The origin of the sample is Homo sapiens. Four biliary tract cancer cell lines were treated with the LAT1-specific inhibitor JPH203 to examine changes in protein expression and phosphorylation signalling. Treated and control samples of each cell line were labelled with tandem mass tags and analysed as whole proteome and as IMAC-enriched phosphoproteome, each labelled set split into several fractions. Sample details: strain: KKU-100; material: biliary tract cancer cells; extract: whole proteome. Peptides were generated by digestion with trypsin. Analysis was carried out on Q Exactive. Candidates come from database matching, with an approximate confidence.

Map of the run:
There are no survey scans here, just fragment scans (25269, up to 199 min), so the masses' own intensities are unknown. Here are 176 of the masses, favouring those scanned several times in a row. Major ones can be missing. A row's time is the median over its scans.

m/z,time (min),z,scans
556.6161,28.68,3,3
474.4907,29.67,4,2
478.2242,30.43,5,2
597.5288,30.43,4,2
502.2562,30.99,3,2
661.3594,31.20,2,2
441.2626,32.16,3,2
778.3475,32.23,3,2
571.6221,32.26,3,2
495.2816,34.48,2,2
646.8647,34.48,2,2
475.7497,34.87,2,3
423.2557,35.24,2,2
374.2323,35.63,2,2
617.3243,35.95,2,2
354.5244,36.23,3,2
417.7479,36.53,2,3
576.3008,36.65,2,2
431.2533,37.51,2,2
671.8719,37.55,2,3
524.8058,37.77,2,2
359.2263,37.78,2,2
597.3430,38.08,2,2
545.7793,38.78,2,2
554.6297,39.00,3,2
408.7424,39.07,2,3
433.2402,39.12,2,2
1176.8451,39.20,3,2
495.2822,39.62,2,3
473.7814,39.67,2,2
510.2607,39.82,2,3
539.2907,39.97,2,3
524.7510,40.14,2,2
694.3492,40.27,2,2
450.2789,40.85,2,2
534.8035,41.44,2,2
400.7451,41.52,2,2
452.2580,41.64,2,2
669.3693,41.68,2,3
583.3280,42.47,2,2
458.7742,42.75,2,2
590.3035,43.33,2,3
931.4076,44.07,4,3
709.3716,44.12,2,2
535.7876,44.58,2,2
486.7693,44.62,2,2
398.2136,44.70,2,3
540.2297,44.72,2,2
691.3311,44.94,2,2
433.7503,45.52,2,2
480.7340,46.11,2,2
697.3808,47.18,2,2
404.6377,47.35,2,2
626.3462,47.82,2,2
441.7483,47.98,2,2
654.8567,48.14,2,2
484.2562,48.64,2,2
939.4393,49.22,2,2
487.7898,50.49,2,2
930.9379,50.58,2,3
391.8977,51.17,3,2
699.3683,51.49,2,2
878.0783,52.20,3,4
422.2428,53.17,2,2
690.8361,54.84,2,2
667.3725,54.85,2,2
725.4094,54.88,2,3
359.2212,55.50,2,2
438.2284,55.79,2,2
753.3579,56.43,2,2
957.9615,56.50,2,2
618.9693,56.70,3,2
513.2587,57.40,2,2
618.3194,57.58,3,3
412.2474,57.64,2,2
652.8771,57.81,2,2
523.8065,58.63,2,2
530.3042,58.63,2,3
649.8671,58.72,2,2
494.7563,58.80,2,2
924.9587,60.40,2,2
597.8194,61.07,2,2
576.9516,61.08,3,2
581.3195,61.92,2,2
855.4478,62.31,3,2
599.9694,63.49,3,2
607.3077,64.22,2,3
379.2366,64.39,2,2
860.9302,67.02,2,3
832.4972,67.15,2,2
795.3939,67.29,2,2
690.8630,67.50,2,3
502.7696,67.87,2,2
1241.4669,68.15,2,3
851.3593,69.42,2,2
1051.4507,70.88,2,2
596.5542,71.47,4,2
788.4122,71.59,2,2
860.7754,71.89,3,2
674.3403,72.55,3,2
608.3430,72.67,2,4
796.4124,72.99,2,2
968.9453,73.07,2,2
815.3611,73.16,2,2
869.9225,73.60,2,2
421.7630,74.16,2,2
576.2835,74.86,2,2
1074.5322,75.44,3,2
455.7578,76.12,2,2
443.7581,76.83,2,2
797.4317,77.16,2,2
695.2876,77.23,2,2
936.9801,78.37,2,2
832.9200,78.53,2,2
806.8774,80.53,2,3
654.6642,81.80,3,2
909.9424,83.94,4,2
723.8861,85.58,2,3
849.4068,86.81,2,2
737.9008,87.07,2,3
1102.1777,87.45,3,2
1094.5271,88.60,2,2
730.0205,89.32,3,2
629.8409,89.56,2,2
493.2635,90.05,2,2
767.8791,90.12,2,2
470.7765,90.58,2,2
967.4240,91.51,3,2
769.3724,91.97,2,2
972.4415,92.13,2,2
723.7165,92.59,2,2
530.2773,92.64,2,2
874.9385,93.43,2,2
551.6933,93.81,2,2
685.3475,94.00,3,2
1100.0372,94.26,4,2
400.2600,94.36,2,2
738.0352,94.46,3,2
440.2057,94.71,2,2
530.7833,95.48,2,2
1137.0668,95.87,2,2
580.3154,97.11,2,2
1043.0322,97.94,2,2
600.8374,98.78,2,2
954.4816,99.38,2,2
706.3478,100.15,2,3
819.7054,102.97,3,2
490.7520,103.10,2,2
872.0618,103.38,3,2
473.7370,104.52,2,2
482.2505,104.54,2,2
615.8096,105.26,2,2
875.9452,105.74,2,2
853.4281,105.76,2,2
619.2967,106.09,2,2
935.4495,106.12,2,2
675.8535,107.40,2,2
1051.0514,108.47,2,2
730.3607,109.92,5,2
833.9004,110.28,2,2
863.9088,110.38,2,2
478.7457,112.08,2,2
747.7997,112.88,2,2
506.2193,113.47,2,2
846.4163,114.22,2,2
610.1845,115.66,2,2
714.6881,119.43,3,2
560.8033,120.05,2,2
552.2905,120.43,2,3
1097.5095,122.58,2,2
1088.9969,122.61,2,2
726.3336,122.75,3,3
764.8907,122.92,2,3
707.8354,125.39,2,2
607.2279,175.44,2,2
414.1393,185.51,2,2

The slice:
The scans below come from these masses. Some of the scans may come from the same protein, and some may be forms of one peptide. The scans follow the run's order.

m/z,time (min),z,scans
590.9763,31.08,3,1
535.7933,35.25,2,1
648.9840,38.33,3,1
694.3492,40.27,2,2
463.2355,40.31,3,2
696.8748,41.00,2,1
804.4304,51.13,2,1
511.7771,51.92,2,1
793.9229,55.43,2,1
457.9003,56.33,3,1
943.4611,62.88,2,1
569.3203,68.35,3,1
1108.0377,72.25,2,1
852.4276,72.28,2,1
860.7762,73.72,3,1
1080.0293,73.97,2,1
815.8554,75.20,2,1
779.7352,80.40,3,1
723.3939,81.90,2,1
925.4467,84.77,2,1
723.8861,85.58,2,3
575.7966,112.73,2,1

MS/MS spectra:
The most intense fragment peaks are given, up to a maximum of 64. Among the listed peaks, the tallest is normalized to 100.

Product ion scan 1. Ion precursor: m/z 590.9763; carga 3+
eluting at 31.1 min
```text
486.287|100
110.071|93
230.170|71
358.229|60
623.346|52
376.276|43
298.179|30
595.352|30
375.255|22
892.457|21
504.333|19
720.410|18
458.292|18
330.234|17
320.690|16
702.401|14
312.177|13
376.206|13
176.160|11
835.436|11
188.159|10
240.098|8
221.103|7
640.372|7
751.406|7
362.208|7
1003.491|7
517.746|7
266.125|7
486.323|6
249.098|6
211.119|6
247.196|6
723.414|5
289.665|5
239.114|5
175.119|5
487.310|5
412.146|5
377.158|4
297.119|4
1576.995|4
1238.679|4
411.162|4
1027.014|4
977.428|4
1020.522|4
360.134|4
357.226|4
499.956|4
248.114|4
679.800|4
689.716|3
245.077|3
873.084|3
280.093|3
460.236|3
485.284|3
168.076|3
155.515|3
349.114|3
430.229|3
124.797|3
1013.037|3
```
Peaks accounted for: 376.276: y(1), 504.333: y(2), 720.410: y(4), 835.436: y(5), 892.457: y(6), 1020.522: y(7), 358.229: b(1), 486.287: b(2), 623.346: b(3), 312.177: b(3)^2, 751.406: b(4), 376.206: b(4)^2, 486.323: y(2)-H2O, 487.310: y(2)-NH3, 702.401: y(4)-H2O, 1003.491: y(7)-NH3, 460.236: b(6)-NH3^2, 517.746: b(7)-NH3^2, 330.234: a(1), 458.292: a(2), 595.352: a(3), 723.414: a(4), 245.077: DE internal, 266.125: QH internal, 110.071: imm(H), 230.170: whole tag
Proposed sequence: (tmt)-QQHQQGDESQK(tmt) (0.99)
From: Semaphorin-3C (SEMA3C, Q99985)

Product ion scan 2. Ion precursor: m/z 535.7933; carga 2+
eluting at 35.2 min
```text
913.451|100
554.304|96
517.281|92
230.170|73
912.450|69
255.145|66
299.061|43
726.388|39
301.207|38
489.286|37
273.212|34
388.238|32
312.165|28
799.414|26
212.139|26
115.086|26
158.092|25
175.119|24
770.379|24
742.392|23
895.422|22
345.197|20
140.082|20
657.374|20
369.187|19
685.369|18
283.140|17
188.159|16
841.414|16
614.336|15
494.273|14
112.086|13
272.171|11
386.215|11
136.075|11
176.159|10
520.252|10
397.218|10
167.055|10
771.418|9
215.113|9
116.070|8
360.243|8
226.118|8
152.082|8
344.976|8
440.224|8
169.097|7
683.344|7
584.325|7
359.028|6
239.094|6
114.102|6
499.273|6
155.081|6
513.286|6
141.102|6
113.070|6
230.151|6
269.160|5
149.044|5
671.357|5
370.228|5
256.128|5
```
Peaks accounted for: 175.119: y(1), 272.171: y(2), 386.215: y(4), 554.304: y(6), 683.344: y(7), 770.379: y(8), 301.207: b(1), 388.238: b(2), 517.281: b(3), 614.336: b(4), 685.369: b(5), 742.392: b(6), 799.414: b(7), 158.092: y(1)-NH3, 255.145: y(2)-NH3, 312.165: y(3)-NH3, 369.187: y(4)-NH3, 440.224: y(5)-NH3, 370.228: b(2)-H2O, 499.273: b(3)-H2O, 273.212: a(1), 360.243: a(2), 489.286: a(3), 657.374: a(5), 771.418: a(7), 141.102: PA-CO internal, 155.081: GP internal, 169.097: PA internal, 226.118: PAG internal, 283.140: PAGG internal, 112.086: imm(R-NH3), 230.170: whole tag
Proposed sequence: (tmt)-ASEPAGGPR (0.99)
From: Ataxin-2-like protein (ATXN2L, Q8WWM7)

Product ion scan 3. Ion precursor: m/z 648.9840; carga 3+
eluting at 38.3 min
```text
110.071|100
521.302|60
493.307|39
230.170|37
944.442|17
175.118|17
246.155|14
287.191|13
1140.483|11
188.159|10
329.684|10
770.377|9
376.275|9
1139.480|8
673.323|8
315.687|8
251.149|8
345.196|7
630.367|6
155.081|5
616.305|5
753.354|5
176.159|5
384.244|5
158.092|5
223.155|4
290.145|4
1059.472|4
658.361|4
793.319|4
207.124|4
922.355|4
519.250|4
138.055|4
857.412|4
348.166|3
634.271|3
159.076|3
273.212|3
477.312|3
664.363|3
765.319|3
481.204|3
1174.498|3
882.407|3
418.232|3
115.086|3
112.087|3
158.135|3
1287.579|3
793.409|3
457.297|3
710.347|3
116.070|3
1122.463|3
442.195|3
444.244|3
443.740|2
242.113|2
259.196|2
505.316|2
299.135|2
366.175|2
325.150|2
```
Peaks accounted for: 175.118: y(1), 246.155: y(2), 519.250: y(5), 616.305: y(6), 673.323: y(7), 770.377: y(8), 857.412: y(9), 944.442: y(10), 1059.472: y(11), 1174.498: y(12), 1287.579: y(13), 287.191: b(1), 384.244: b(2), 521.302: b(3), 658.361: b(4), 329.684: b(4)^2, 443.740: b(6)^2, 158.092: y(1)-NH3, 753.354: y(8)-NH3, 259.196: a(1), 493.307: a(3), 630.367: a(4), 155.081: PG internal, 223.155: HL-CO internal, 242.113: SPG internal, 251.149: HL internal, 299.135: GPGS internal, 366.175: HLD internal, 442.195: PGSEA internal, 481.204: HLDN(deam) internal, 110.071: imm(H), 112.087: imm(R-NH3), 230.170: whole tag, 444.244: b(6)^2 iso1
Proposed sequence: (tmt)-GPHHLDN(deam)SSPGPGSEAR (0.99)
From: Ataxin-2-like protein (ATXN2L, Q8WWM7)

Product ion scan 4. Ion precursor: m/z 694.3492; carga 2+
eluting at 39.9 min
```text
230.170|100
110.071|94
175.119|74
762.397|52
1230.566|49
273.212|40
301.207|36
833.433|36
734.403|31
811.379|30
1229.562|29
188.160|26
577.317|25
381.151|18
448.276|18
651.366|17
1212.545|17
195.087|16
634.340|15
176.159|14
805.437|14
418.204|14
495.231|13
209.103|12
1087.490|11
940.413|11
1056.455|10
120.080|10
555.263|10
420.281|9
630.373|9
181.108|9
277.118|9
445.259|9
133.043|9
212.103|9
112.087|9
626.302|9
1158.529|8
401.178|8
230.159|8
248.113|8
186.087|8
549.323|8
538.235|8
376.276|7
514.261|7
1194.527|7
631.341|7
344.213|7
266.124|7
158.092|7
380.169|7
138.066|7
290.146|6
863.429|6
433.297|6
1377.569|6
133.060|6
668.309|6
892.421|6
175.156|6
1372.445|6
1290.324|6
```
Peaks accounted for: 175.119: y(1), 290.146: y(2), 418.204: y(4), 555.263: y(5), 626.302: y(6), 811.379: y(8), 940.413: y(9), 1087.490: y(10), 301.207: b(1), 448.276: b(2), 577.317: b(3), 634.340: b(4), 762.397: b(5), 833.433: b(6), 514.261: b(8)^2, 158.092: y(1)-NH3, 401.178: y(4)-NH3, 538.235: y(5)-NH3, 273.212: a(1), 420.281: a(2), 549.323: a(3), 734.403: a(5), 805.437: a(6), 181.108: AH-CO internal, 186.087: GQ internal, 195.087: HG internal, 209.103: AH internal, 266.124: AHG internal, 277.118: FE internal, 381.151: HGAD internal, 110.071: imm(H), 112.087: imm(R-NH3), 120.080: imm(F), 230.170: whole tag
Proposed sequence: (tmt)-AFEGQAHGADR (0.99)
From: Solute carrier family 2, facilitated glucose transporter member 3 (SLC2A3, P11169) (or a close relative)

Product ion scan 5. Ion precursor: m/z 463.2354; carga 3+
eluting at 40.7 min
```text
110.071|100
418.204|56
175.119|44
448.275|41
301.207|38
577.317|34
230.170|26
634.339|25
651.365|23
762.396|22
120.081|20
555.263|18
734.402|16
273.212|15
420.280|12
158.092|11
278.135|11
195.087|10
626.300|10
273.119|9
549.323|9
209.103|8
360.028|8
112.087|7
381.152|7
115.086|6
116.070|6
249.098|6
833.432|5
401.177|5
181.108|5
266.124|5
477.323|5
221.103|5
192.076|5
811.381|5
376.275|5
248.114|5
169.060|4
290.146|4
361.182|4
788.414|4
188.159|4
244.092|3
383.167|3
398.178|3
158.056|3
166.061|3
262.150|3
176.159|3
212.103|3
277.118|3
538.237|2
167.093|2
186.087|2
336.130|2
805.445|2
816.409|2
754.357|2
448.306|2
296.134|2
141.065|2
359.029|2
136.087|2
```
The same neutral mass as scan 4, in a different charge state. Shared peaks include that scan's b(5), b(6), y(1), y(2), y(4), y(5), y(6) and y(8).
Peaks accounted for: 175.119: y(1), 290.146: y(2), 361.182: y(3), 418.204: y(4), 555.263: y(5), 278.135: y(5)^2, 626.300: y(6), 754.357: y(7), 811.381: y(8), 301.207: b(1), 448.275: b(2), 577.317: b(3), 634.339: b(4), 762.396: b(5), 833.432: b(6), 158.092: y(1)-NH3, 273.119: y(2)-NH3, 401.177: y(4)-NH3, 538.237: y(5)-NH3, 816.409: b(6)-NH3, 273.212: a(1), 420.280: a(2), 549.323: a(3), 734.402: a(5), 805.445: a(6), 167.093: HG-CO internal, 181.108: AH-CO internal, 186.087: GQ internal, 195.087: HG internal, 209.103: AH internal, 244.092: GAD internal, 266.124: AHG internal, 277.118: FE internal, 381.152: HGAD internal, 110.071: imm(H), 112.087: imm(R-NH3), 120.081: imm(F), 230.170: whole tag
Proposed sequence: (tmt)-AFEGQAHGADR (0.99)
From: Solute carrier family 2, facilitated glucose transporter member 3 (SLC2A3, P11169) (or a close relative)

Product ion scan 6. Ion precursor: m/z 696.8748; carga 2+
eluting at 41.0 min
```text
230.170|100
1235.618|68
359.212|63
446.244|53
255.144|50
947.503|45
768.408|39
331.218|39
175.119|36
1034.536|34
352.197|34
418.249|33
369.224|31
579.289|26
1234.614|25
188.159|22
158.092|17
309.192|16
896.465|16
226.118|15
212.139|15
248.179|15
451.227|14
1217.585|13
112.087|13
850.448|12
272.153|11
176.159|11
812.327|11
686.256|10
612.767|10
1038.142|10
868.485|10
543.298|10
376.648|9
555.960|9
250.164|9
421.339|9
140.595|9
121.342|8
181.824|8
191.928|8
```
Peaks accounted for: 175.119: y(1), 369.224: y(3), 850.448: y(7), 947.503: y(8), 1034.536: y(9), 359.212: b(1), 446.244: b(2), 543.298: b(3), 768.408: b(5), 896.465: b(6), 158.092: y(1)-NH3, 255.144: y(2)-NH3, 352.197: y(3)-NH3, 331.218: a(1), 418.249: a(2), 226.118: PQ internal, 451.227: PPQQ internal, 579.289: PPQQQ internal, 112.087: imm(R-NH3), 230.170: whole tag
Proposed sequence: (tmt)-ESPPQQQPPR (0.99)
From: Furin (FURIN, P09958)

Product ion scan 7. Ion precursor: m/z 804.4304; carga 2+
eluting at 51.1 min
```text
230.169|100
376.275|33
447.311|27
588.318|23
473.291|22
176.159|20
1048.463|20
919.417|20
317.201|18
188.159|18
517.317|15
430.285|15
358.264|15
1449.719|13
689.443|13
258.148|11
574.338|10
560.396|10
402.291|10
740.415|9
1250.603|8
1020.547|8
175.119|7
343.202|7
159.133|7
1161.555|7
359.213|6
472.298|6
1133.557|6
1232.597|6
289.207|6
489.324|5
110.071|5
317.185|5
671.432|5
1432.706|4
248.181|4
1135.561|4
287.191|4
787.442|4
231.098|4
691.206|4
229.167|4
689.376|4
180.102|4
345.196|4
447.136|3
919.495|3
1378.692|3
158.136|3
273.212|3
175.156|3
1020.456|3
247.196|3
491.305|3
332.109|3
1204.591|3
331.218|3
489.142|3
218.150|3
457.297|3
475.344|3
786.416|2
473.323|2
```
Peaks accounted for: 376.275: y(1), 447.311: y(2), 560.396: y(3), 689.443: y(4), 919.495: y(6), 1020.547: y(7), 1135.561: y(8), 1250.603: y(9), 473.291: b(2), 588.318: b(3), 689.376: b(4), 919.417: b(6), 1048.463: b(7), 1161.555: b(8), 1232.597: b(9), 358.264: y(1)-H2O, 430.285: y(2)-NH3, 671.432: y(4)-H2O, 787.442: y(5)-NH3, 1133.557: a(8), 1204.591: a(9), 332.109: DDT internal, 447.136: DDTD internal, 230.169: whole tag
Proposed sequence: K(tmt)DDTDDEIAK(tmt) (0.95)
From: Calnexin (CANX, P27824)

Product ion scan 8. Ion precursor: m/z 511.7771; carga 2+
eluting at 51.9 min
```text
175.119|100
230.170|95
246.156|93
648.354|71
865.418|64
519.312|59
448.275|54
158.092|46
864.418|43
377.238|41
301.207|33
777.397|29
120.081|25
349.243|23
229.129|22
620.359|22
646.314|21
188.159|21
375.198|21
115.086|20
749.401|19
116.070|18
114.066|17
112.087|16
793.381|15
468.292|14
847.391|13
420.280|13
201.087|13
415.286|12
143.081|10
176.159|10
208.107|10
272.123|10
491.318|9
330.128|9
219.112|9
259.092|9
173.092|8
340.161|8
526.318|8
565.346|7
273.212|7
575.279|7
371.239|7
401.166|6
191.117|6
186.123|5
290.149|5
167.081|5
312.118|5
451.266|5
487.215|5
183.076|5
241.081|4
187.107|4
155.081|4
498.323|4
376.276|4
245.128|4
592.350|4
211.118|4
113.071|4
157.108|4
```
Peaks accounted for: 175.119: y(1), 246.156: y(2), 375.198: y(3), 575.279: y(5), 646.314: y(6), 377.238: b(1), 448.275: b(2), 519.312: b(3), 648.354: b(4), 777.397: b(5), 157.108: y(1)-H2O, 158.092: y(1)-NH3, 229.129: y(2)-NH3, 487.215: y(4)-NH3, 349.243: a(1), 420.280: a(2), 491.318: a(3), 620.359: a(4), 749.401: a(5), 115.086: AA-CO internal, 143.081: AA internal, 173.092: AE-CO internal, 183.076: AE-H2O internal, 201.087: AE internal, 241.081: EE-H2O internal, 259.092: EE internal, 272.123: AAE internal, 312.118: AEE-H2O internal, 330.128: AEE internal, 401.166: AAEE internal, 112.087: imm(R-NH3), 120.081: imm(F), 230.170: whole tag
Proposed sequence: (tmt)-FAAEEAR (0.99)
From: WD repeat-containing protein 36 (WDR36, Q8NI36)

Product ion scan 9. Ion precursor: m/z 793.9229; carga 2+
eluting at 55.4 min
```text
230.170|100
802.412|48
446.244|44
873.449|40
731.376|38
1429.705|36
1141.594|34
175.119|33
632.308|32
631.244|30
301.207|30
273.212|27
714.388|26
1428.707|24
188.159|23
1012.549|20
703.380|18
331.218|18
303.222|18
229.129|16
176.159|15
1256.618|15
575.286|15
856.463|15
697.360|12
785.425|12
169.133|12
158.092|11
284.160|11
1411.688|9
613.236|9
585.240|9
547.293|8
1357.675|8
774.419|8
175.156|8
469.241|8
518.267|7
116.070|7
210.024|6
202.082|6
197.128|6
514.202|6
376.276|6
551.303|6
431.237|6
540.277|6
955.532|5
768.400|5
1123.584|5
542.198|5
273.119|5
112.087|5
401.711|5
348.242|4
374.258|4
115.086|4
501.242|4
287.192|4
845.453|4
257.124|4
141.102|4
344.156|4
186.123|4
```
Peaks accounted for: 175.119: y(1), 431.237: y(5), 518.267: y(6), 714.388: y(8), 785.425: y(9), 856.463: y(10), 955.532: y(11), 1012.549: y(12), 1141.594: y(13), 1256.618: y(14), 331.218: b(1), 446.244: b(2), 575.286: b(3), 632.308: b(4), 731.376: b(5), 802.412: b(6), 873.449: b(7), 158.092: y(1)-NH3, 229.129: y(2)-NH3, 501.242: y(6)-NH3, 697.360: y(8)-NH3, 768.400: y(9)-NH3, 1123.584: y(13)-H2O, 303.222: a(1), 547.293: a(3), 703.380: a(5), 774.419: a(6), 845.453: a(7), 169.133: PV-CO internal, 197.128: PV internal, 202.082: SGG internal, 257.124: GGAA internal, 273.119: SGGA internal, 284.160: PVS internal, 469.241: PVSGGA internal, 112.087: imm(R-NH3), 230.170: whole tag
Proposed sequence: (tmt)-TDEGVAAPVSGGAAR (0.99)
From: Bridge-like lipid transfer protein family member 3A (BLTP3A, Q6BDS2)

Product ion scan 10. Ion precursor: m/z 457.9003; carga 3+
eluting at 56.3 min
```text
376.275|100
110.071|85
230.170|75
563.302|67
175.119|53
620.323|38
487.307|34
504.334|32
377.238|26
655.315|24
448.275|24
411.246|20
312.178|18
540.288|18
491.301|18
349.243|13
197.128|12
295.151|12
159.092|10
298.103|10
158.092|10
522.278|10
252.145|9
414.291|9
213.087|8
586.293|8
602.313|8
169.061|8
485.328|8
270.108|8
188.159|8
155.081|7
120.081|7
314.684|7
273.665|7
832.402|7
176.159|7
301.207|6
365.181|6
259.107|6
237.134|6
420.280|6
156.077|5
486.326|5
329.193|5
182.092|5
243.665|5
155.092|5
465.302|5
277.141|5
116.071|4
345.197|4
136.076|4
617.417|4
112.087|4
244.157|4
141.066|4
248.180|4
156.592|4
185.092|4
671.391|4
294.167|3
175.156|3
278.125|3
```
Peaks accounted for: 175.119: y(1), 312.178: y(2), 156.592: y(2)^2, 411.246: y(3), 540.288: y(4), 655.315: y(5), 377.238: b(1), 448.275: b(2), 563.302: b(3), 620.323: b(4), 832.402: b(6), 158.092: y(1)-NH3, 294.167: y(2)-H2O, 295.151: y(2)-NH3, 522.278: y(4)-H2O, 602.313: b(4)-H2O, 349.243: a(1), 420.280: a(2), 155.081: GP internal, 185.092: PD-CO internal, 213.087: PD internal, 237.134: VH internal, 270.108: DGP internal, 110.071: imm(H), 112.087: imm(R-NH3), 120.081: imm(F), 230.170: whole tag
Proposed sequence: (tmt)-FADGPDEVHR (0.99)
From: Acyl-CoA dehydrogenase family member 10 (ACAD10, Q6JQN1)

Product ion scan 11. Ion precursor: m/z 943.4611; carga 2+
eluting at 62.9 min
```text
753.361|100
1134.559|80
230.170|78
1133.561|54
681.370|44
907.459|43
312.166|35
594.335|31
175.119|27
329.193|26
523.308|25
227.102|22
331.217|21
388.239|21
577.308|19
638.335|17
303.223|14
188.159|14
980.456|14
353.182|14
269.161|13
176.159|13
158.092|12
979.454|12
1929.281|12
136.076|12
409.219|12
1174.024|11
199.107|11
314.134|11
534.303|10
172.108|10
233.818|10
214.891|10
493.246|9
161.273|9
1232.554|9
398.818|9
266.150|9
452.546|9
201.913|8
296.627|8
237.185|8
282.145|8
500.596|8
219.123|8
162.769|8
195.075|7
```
Peaks accounted for: 175.119: y(1), 329.193: y(3), 594.335: y(6), 681.370: y(7), 907.459: y(9), 1133.561: y(11), 331.217: b(1), 388.239: b(2), 638.335: b(4), 753.361: b(5), 979.454: b(7), 158.092: y(1)-NH3, 312.166: y(3)-NH3, 577.308: y(6)-NH3, 303.223: a(1), 523.308: a(3), 199.107: PE-CO internal, 227.102: PE internal, 266.150: PPA internal, 282.145: SPP internal, 314.134: PES internal, 353.182: SPPA internal, 136.076: imm(Y), 230.170: whole tag, 980.456: b(7) iso1
Proposed sequence: (tmt)-TGYSDPEPESPPAPGR (0.99)
From: Lipase maturation factor 1 (LMF1, Q96S06)

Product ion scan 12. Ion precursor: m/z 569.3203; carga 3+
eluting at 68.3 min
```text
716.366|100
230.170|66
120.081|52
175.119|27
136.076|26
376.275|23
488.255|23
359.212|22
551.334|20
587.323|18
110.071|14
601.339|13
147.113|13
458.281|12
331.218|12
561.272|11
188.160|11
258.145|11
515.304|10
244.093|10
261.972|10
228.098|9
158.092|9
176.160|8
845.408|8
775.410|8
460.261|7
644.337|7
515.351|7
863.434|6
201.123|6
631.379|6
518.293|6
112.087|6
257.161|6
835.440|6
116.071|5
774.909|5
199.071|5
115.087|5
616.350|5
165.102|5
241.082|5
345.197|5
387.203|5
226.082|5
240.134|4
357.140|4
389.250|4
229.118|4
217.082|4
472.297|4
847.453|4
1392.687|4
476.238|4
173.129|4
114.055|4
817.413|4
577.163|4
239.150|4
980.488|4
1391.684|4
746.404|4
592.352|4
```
Peaks accounted for: 376.275: y(1), 359.212: b(1), 472.297: b(2), 587.323: b(3), 716.366: b(4), 845.408: b(5), 515.351: y(2)-NH3, 331.218: a(1), 817.413: a(5), 112.087: imm(R-NH3), 230.170: whole tag
Proposed sequence: (tmt)-ELDEEESIRK(tmt) (0.55); or (tmt)-DLEEEIQMLK(tmt) (0.10)
The evidence is split between these peptides.
From: KIF-binding protein (KIFBP, Q96EK5), if the peptide is right

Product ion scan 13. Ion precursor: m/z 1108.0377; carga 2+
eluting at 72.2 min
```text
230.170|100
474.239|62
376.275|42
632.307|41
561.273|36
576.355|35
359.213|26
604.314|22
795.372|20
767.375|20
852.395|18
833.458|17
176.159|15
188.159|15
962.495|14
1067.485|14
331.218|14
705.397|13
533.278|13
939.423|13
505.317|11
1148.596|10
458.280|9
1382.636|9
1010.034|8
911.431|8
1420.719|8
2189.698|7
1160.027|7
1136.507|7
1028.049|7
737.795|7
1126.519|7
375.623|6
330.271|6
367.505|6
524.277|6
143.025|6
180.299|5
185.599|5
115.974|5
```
Peaks accounted for: 376.275: y(1), 505.317: y(2), 576.355: y(3), 705.397: y(4), 833.458: y(5), 962.495: y(6), 1148.596: y(8), 1420.719: y(11), 359.213: b(1), 474.239: b(2), 561.273: b(3), 632.307: b(4), 795.372: b(5), 852.395: b(6), 939.423: b(7), 1067.485: b(8), 1382.636: b(11), 1136.507: b(9)-H2O, 331.218: a(1), 533.278: a(3), 604.314: a(4), 767.375: a(5), 911.431: a(7), 230.170: whole tag
Proposed sequence: (tmt)-EDSAYGSQSVEQEAEK(tmt) (0.99)
From: Nuclear factor NF-kappa-B p100 subunit (NFKB2, Q00653)

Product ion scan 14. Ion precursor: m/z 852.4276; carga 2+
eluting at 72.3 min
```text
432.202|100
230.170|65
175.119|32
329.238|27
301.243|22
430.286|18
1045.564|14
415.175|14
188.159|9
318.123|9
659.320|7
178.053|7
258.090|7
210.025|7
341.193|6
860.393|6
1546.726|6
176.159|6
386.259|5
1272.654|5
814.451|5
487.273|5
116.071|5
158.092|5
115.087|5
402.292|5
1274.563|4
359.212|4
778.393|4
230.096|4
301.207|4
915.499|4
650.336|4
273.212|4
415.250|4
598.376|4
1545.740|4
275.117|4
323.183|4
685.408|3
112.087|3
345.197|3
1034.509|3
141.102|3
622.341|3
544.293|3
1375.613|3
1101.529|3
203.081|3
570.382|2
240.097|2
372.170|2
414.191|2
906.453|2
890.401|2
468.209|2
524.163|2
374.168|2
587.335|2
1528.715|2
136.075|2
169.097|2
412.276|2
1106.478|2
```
Peaks accounted for: 175.119: y(1), 432.202: y(3), 890.401: y(7), 1106.478: y(9), 1274.563: y(11), 1375.613: y(12), 329.238: b(1), 430.286: b(2), 598.376: b(4), 685.408: b(5), 814.451: b(6), 915.499: b(7), 1272.654: b(10), 158.092: y(1)-NH3, 318.123: y(2)-NH3, 414.191: y(3)-H2O, 415.175: y(3)-NH3, 412.276: b(2)-H2O, 301.243: a(1), 402.292: a(2), 570.382: a(4), 141.102: PA-CO internal, 169.097: PA internal, 230.096: PC(cam)-CO internal, 258.090: PC(cam) internal, 112.087: imm(R-NH3), 230.170: whole tag
Proposed sequence: (tmt)-VTPASETLEDPC(cam)R (0.99)
From: Transforming acidic coiled-coil-containing protein 3 (TACC3, Q9Y6A5)

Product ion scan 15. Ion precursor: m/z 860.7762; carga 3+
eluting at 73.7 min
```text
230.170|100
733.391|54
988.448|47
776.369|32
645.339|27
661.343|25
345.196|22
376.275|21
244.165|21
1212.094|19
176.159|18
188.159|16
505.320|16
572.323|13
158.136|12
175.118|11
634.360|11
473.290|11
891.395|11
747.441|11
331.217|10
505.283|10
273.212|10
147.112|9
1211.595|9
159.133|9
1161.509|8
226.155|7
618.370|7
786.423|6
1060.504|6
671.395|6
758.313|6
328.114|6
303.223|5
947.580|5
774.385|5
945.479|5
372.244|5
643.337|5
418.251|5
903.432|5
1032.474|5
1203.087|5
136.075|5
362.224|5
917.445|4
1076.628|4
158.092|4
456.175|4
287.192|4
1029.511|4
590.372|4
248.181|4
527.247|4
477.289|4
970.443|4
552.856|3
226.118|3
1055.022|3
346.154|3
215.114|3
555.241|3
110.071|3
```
Peaks accounted for: 376.275: y(1), 505.320: y(2), 634.360: y(3), 747.441: y(4), 552.856: y(5)^2, 473.290: b(2), 645.339: b(4), 774.385: b(5), 903.432: b(6), 1032.474: b(7), 1161.509: b(8), 917.445: b(12)^2, 1029.511: b(14)-H2O^2, 230.170: whole tag
Proposed sequence: DK(tmt)GDEEEEGEEK(tmt)LEEK(tmt) (0.99)
From: Calnexin (CANX, P27824)

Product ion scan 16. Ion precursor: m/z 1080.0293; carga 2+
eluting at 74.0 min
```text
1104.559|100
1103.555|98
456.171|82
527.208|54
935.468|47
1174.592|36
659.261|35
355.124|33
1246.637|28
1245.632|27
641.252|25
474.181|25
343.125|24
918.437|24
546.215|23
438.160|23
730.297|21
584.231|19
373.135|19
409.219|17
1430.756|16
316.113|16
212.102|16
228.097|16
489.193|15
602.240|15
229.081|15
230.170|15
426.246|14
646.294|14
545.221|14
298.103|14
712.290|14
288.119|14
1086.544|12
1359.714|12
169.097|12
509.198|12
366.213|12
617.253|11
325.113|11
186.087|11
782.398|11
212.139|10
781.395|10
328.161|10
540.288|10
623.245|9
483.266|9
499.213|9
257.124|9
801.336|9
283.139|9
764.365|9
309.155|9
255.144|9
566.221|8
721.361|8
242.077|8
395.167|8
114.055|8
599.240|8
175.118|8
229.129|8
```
Peaks accounted for: 175.118: y(1), 426.246: y(4), 483.266: y(5), 540.288: y(6), 781.395: y(9), 935.468: y(11), 1103.555: y(13), 1174.592: y(14), 1245.632: y(15), 114.055: b(1), 229.081: b(2), 316.113: b(3), 373.135: b(4), 474.181: b(5), 545.221: b(6), 602.240: b(7), 659.261: b(8), 730.297: b(9), 801.336: b(10), 255.144: y(2)-NH3, 409.219: y(4)-NH3, 764.365: y(9)-NH3, 918.437: y(11)-NH3, 298.103: b(3)-H2O, 355.124: b(4)-H2O, 456.171: b(5)-H2O, 527.208: b(6)-H2O, 584.231: b(7)-H2O, 641.252: b(8)-H2O, 712.290: b(9)-H2O, 288.119: a(3), 169.097: AP internal, 186.087: AGG internal, 212.102: GPG internal, 257.124: AGGA internal, 309.155: PGPG internal, 782.398: y(9) iso1, 1104.559: y(13) iso1, 1246.637: y(15) iso1
Proposed sequence: (ac)-ADSGTAGGAALAAPAPGPGSGGPGPR (0.99)
From: Protein phosphatase 1 regulatory subunit 14B (PPP1R14B, Q96C90)

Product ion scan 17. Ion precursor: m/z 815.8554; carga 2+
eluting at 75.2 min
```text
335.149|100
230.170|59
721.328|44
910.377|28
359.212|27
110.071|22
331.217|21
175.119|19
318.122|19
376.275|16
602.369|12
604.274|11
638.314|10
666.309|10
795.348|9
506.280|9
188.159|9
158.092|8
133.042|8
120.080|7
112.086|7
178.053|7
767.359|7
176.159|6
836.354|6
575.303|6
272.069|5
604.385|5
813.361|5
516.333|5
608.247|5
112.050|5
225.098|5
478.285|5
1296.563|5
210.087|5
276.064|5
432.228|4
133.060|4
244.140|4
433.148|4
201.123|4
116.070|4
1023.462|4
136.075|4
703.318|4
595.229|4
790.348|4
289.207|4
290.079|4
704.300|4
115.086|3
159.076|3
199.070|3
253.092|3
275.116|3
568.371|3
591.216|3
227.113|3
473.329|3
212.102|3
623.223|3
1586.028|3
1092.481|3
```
Peaks accounted for: 175.119: y(1), 335.149: y(2), 608.247: y(5), 721.328: y(6), 836.354: y(7), 359.212: b(1), 506.280: b(2), 666.309: b(3), 795.348: b(4), 910.377: b(5), 1023.462: b(6), 1296.563: b(9), 158.092: y(1)-NH3, 318.122: y(2)-NH3, 433.148: y(3)-NH3, 591.216: y(5)-NH3, 703.318: y(6)-H2O, 704.300: y(6)-NH3, 1092.481: b(7)-H2O, 331.217: a(1), 478.285: a(2), 638.314: a(3), 767.359: a(4), 159.076: SA internal, 201.123: LS internal, 272.069: C(cam)E-H2O internal, 276.064: DC(cam) internal, 290.079: C(cam)E internal, 112.086: imm(R-NH3), 120.080: imm(F), 133.042: imm(C(cam)), 230.170: whole tag
Proposed sequence: (tmt)-EFC(cam)EN(deam)LSADC(cam)R (0.99)
From: Serine/threonine-protein phosphatase 2A 65 kDa regulatory subunit A alpha isoform (PPP2R1A, P30153)

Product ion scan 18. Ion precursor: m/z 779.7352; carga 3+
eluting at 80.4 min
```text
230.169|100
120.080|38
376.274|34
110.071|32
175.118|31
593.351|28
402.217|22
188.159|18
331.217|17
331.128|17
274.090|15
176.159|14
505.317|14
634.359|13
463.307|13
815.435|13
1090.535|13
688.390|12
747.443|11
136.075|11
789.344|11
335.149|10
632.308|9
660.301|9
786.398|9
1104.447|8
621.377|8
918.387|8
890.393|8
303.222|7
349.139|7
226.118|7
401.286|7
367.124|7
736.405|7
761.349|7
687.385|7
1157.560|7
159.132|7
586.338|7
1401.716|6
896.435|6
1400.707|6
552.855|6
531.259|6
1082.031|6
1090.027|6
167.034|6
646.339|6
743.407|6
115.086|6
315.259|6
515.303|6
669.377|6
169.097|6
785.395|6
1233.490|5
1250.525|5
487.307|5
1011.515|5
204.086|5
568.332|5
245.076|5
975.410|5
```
Against scan 15, this peptide measures about 243.12 Da lighter. Recurring here: that scan's y(1), y(2), y(3), y(4) and y(5)^2. Moved by the same mass: scan 15's b(4) to 402.217 (b(2) here), b(5) to 531.259 (b(3) here), b(6) to 660.301 (b(4) here), b(7) to 789.344 (b(5) here), b(8) to 918.387 (b(6) here).
Peaks accounted for: 376.274: y(1), 505.317: y(2), 634.359: y(3), 747.443: y(4), 552.855: y(5)^2, 402.217: b(2), 531.259: b(3), 660.301: b(4), 789.344: b(5), 918.387: b(6), 975.410: b(7), 1104.447: b(8), 1233.490: b(9), 487.307: y(2)-H2O, 632.308: a(4), 761.349: a(5), 890.393: a(6), 230.169: whole tag
Proposed sequence: (tmt)-GDEEEEGEEK(tmt)LEEK(tmt) (0.99)
From: Calnexin (CANX, P27824)

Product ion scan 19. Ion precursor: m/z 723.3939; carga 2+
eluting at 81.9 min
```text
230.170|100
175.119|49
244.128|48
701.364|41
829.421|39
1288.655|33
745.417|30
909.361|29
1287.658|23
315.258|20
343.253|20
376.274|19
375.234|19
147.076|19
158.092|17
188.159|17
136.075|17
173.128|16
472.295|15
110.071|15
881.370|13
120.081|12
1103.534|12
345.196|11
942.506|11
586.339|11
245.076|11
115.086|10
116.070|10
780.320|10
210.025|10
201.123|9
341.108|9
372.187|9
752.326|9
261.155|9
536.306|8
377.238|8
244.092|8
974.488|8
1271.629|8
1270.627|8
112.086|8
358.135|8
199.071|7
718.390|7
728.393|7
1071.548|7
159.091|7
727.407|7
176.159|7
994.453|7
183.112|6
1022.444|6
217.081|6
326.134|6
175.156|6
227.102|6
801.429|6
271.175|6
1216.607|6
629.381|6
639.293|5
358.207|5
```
Peaks accounted for: 175.119: y(1), 375.234: y(3), 745.417: y(6), 974.488: y(8), 1103.534: y(9), 343.253: b(1), 472.295: b(2), 586.339: b(3), 701.364: b(4), 829.421: b(5), 942.506: b(6), 1071.548: b(7), 158.092: y(1)-NH3, 271.175: y(2)-NH3, 358.207: y(3)-NH3, 727.407: y(6)-H2O, 728.393: y(6)-NH3, 315.258: a(1), 801.429: a(5), 358.135: NDQ internal, 112.086: imm(R-NH3), 230.170: whole tag
Proposed sequence: (tmt)-LENDQIESLR (0.99)
From: Methionine--tRNA ligase, cytoplasmic (MARS1, P56192)

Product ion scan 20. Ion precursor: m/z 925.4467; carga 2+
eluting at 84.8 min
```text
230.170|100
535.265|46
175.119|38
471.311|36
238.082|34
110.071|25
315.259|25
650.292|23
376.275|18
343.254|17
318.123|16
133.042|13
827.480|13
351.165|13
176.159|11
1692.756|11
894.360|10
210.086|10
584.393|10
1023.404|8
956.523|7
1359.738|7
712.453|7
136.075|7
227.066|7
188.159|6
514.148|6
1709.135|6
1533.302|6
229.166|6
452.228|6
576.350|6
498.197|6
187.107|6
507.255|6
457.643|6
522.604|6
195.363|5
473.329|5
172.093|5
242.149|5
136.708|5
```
Peaks accounted for: 175.119: y(1), 535.265: y(4), 650.292: y(5), 894.360: y(7), 1023.404: y(8), 343.254: b(1), 471.311: b(2), 584.393: b(3), 712.453: b(4), 827.480: b(5), 956.523: b(6), 318.123: y(2)-NH3, 315.259: a(1), 242.149: QL internal, 133.042: imm(C(cam)), 230.170: whole tag
Proposed sequence: (tmt)-LQLQDEEDDSLC(cam)R (0.99)
From: E3 ubiquitin-protein ligase RNF34 (RNF34, Q969K3)

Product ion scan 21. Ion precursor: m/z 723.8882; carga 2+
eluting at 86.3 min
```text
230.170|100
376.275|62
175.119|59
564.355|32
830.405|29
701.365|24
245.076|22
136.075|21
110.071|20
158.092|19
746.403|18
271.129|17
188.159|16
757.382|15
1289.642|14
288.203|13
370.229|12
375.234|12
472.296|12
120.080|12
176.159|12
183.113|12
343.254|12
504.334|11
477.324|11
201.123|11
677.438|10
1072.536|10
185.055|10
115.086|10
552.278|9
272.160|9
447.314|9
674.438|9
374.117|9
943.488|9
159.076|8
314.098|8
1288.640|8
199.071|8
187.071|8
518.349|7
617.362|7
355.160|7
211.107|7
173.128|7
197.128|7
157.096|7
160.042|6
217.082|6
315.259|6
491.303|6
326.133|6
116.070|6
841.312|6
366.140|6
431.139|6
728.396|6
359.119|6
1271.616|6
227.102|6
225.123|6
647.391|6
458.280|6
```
Compared with scan 19, the neutral mass is about 0.99 Da heavier. The peaks in common include scan 19's b(1), b(2), b(4), y(1) and y(3). Moved by the same mass: scan 19's b(5) to 830.405, b(6) to 943.488, b(7) to 1072.536, y(6) to 746.403.
Peaks accounted for: 175.119: y(1), 288.203: y(2), 375.234: y(3), 617.362: y(5), 746.403: y(6), 343.254: b(1), 472.296: b(2), 701.365: b(4), 830.405: b(5), 943.488: b(6), 1072.536: b(7), 158.092: y(1)-NH3, 728.396: y(6)-H2O, 315.259: a(1), 359.119: END internal, 230.170: whole tag
Proposed sequence: (tmt)-LENDQ(deam)IESLR (0.99)
From: Methionine--tRNA ligase, cytoplasmic (MARS1, P56192)

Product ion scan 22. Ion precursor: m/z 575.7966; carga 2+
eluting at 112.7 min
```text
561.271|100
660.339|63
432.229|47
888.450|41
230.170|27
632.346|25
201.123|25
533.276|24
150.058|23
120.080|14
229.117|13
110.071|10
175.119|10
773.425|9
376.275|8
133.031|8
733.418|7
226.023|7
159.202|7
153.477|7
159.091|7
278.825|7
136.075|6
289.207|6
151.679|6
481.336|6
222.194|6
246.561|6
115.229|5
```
Peaks accounted for: none made
Proposed sequence: no reliable match

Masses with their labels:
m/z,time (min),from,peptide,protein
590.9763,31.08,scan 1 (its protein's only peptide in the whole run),(tmt)-QQHQQGDESQK(tmt),SEMA3C (rests on one peptide)
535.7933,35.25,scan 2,(tmt)-ASEPAGGPR,ATXN2L
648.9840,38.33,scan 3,(tmt)-GPHHLDN(deam)SSPGPGSEAR,ATXN2L
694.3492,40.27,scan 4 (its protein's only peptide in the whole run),(tmt)-AFEGQAHGADR,SLC2A3 (or a close relative) (rests on one peptide)
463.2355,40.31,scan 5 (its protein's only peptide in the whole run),(tmt)-AFEGQAHGADR,SLC2A3 (or a close relative) (rests on one peptide)
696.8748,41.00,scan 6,(tmt)-ESPPQQQPPR,FURIN
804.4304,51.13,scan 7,K(tmt)DDTDDEIAK(tmt),CANX
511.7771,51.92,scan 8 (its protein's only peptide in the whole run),(tmt)-FAAEEAR,WDR36 (rests on one peptide)
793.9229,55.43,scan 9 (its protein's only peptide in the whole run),(tmt)-TDEGVAAPVSGGAAR,BLTP3A (rests on one peptide)
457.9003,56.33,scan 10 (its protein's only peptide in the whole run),(tmt)-FADGPDEVHR,ACAD10 (rests on one peptide)
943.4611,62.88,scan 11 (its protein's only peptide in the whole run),(tmt)-TGYSDPEPESPPAPGR,LMF1 (rests on one peptide)
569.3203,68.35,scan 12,(tmt)-ELDEEESIRK(tmt) (uncertain),"KIFBP, if the peptide is right"
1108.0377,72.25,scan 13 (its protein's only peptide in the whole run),(tmt)-EDSAYGSQSVEQEAEK(tmt),NFKB2 (rests on one peptide)
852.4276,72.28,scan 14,(tmt)-VTPASETLEDPC(cam)R,TACC3
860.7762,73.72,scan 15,DK(tmt)GDEEEEGEEK(tmt)LEEK(tmt),CANX
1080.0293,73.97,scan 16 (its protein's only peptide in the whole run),(ac)-ADSGTAGGAALAAPAPGPGSGGPGPR,PPP1R14B (rests on one peptide)
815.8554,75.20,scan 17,(tmt)-EFC(cam)EN(deam)LSADC(cam)R,PPP2R1A
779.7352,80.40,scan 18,(tmt)-GDEEEEGEEK(tmt)LEEK(tmt),CANX
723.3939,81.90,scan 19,(tmt)-LENDQIESLR,MARS1
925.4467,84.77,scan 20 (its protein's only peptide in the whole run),(tmt)-LQLQDEEDDSLC(cam)R,RNF34 (rests on one peptide)
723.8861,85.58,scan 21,(tmt)-LENDQ(deam)IESLR,MARS1
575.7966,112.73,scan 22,unknown,-

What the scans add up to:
- Scans 2 and 3: 2 peptides of Ataxin-2-like protein (ATXN2L, Q8WWM7). These scans cover residues 167-175 and 383-399 of its 1075 residues.
- Scans 7, 15 and 18: 3 peptides of Calnexin (CANX, P27824). These scans cover residues 90-99 and 536-551 of its 592 residues.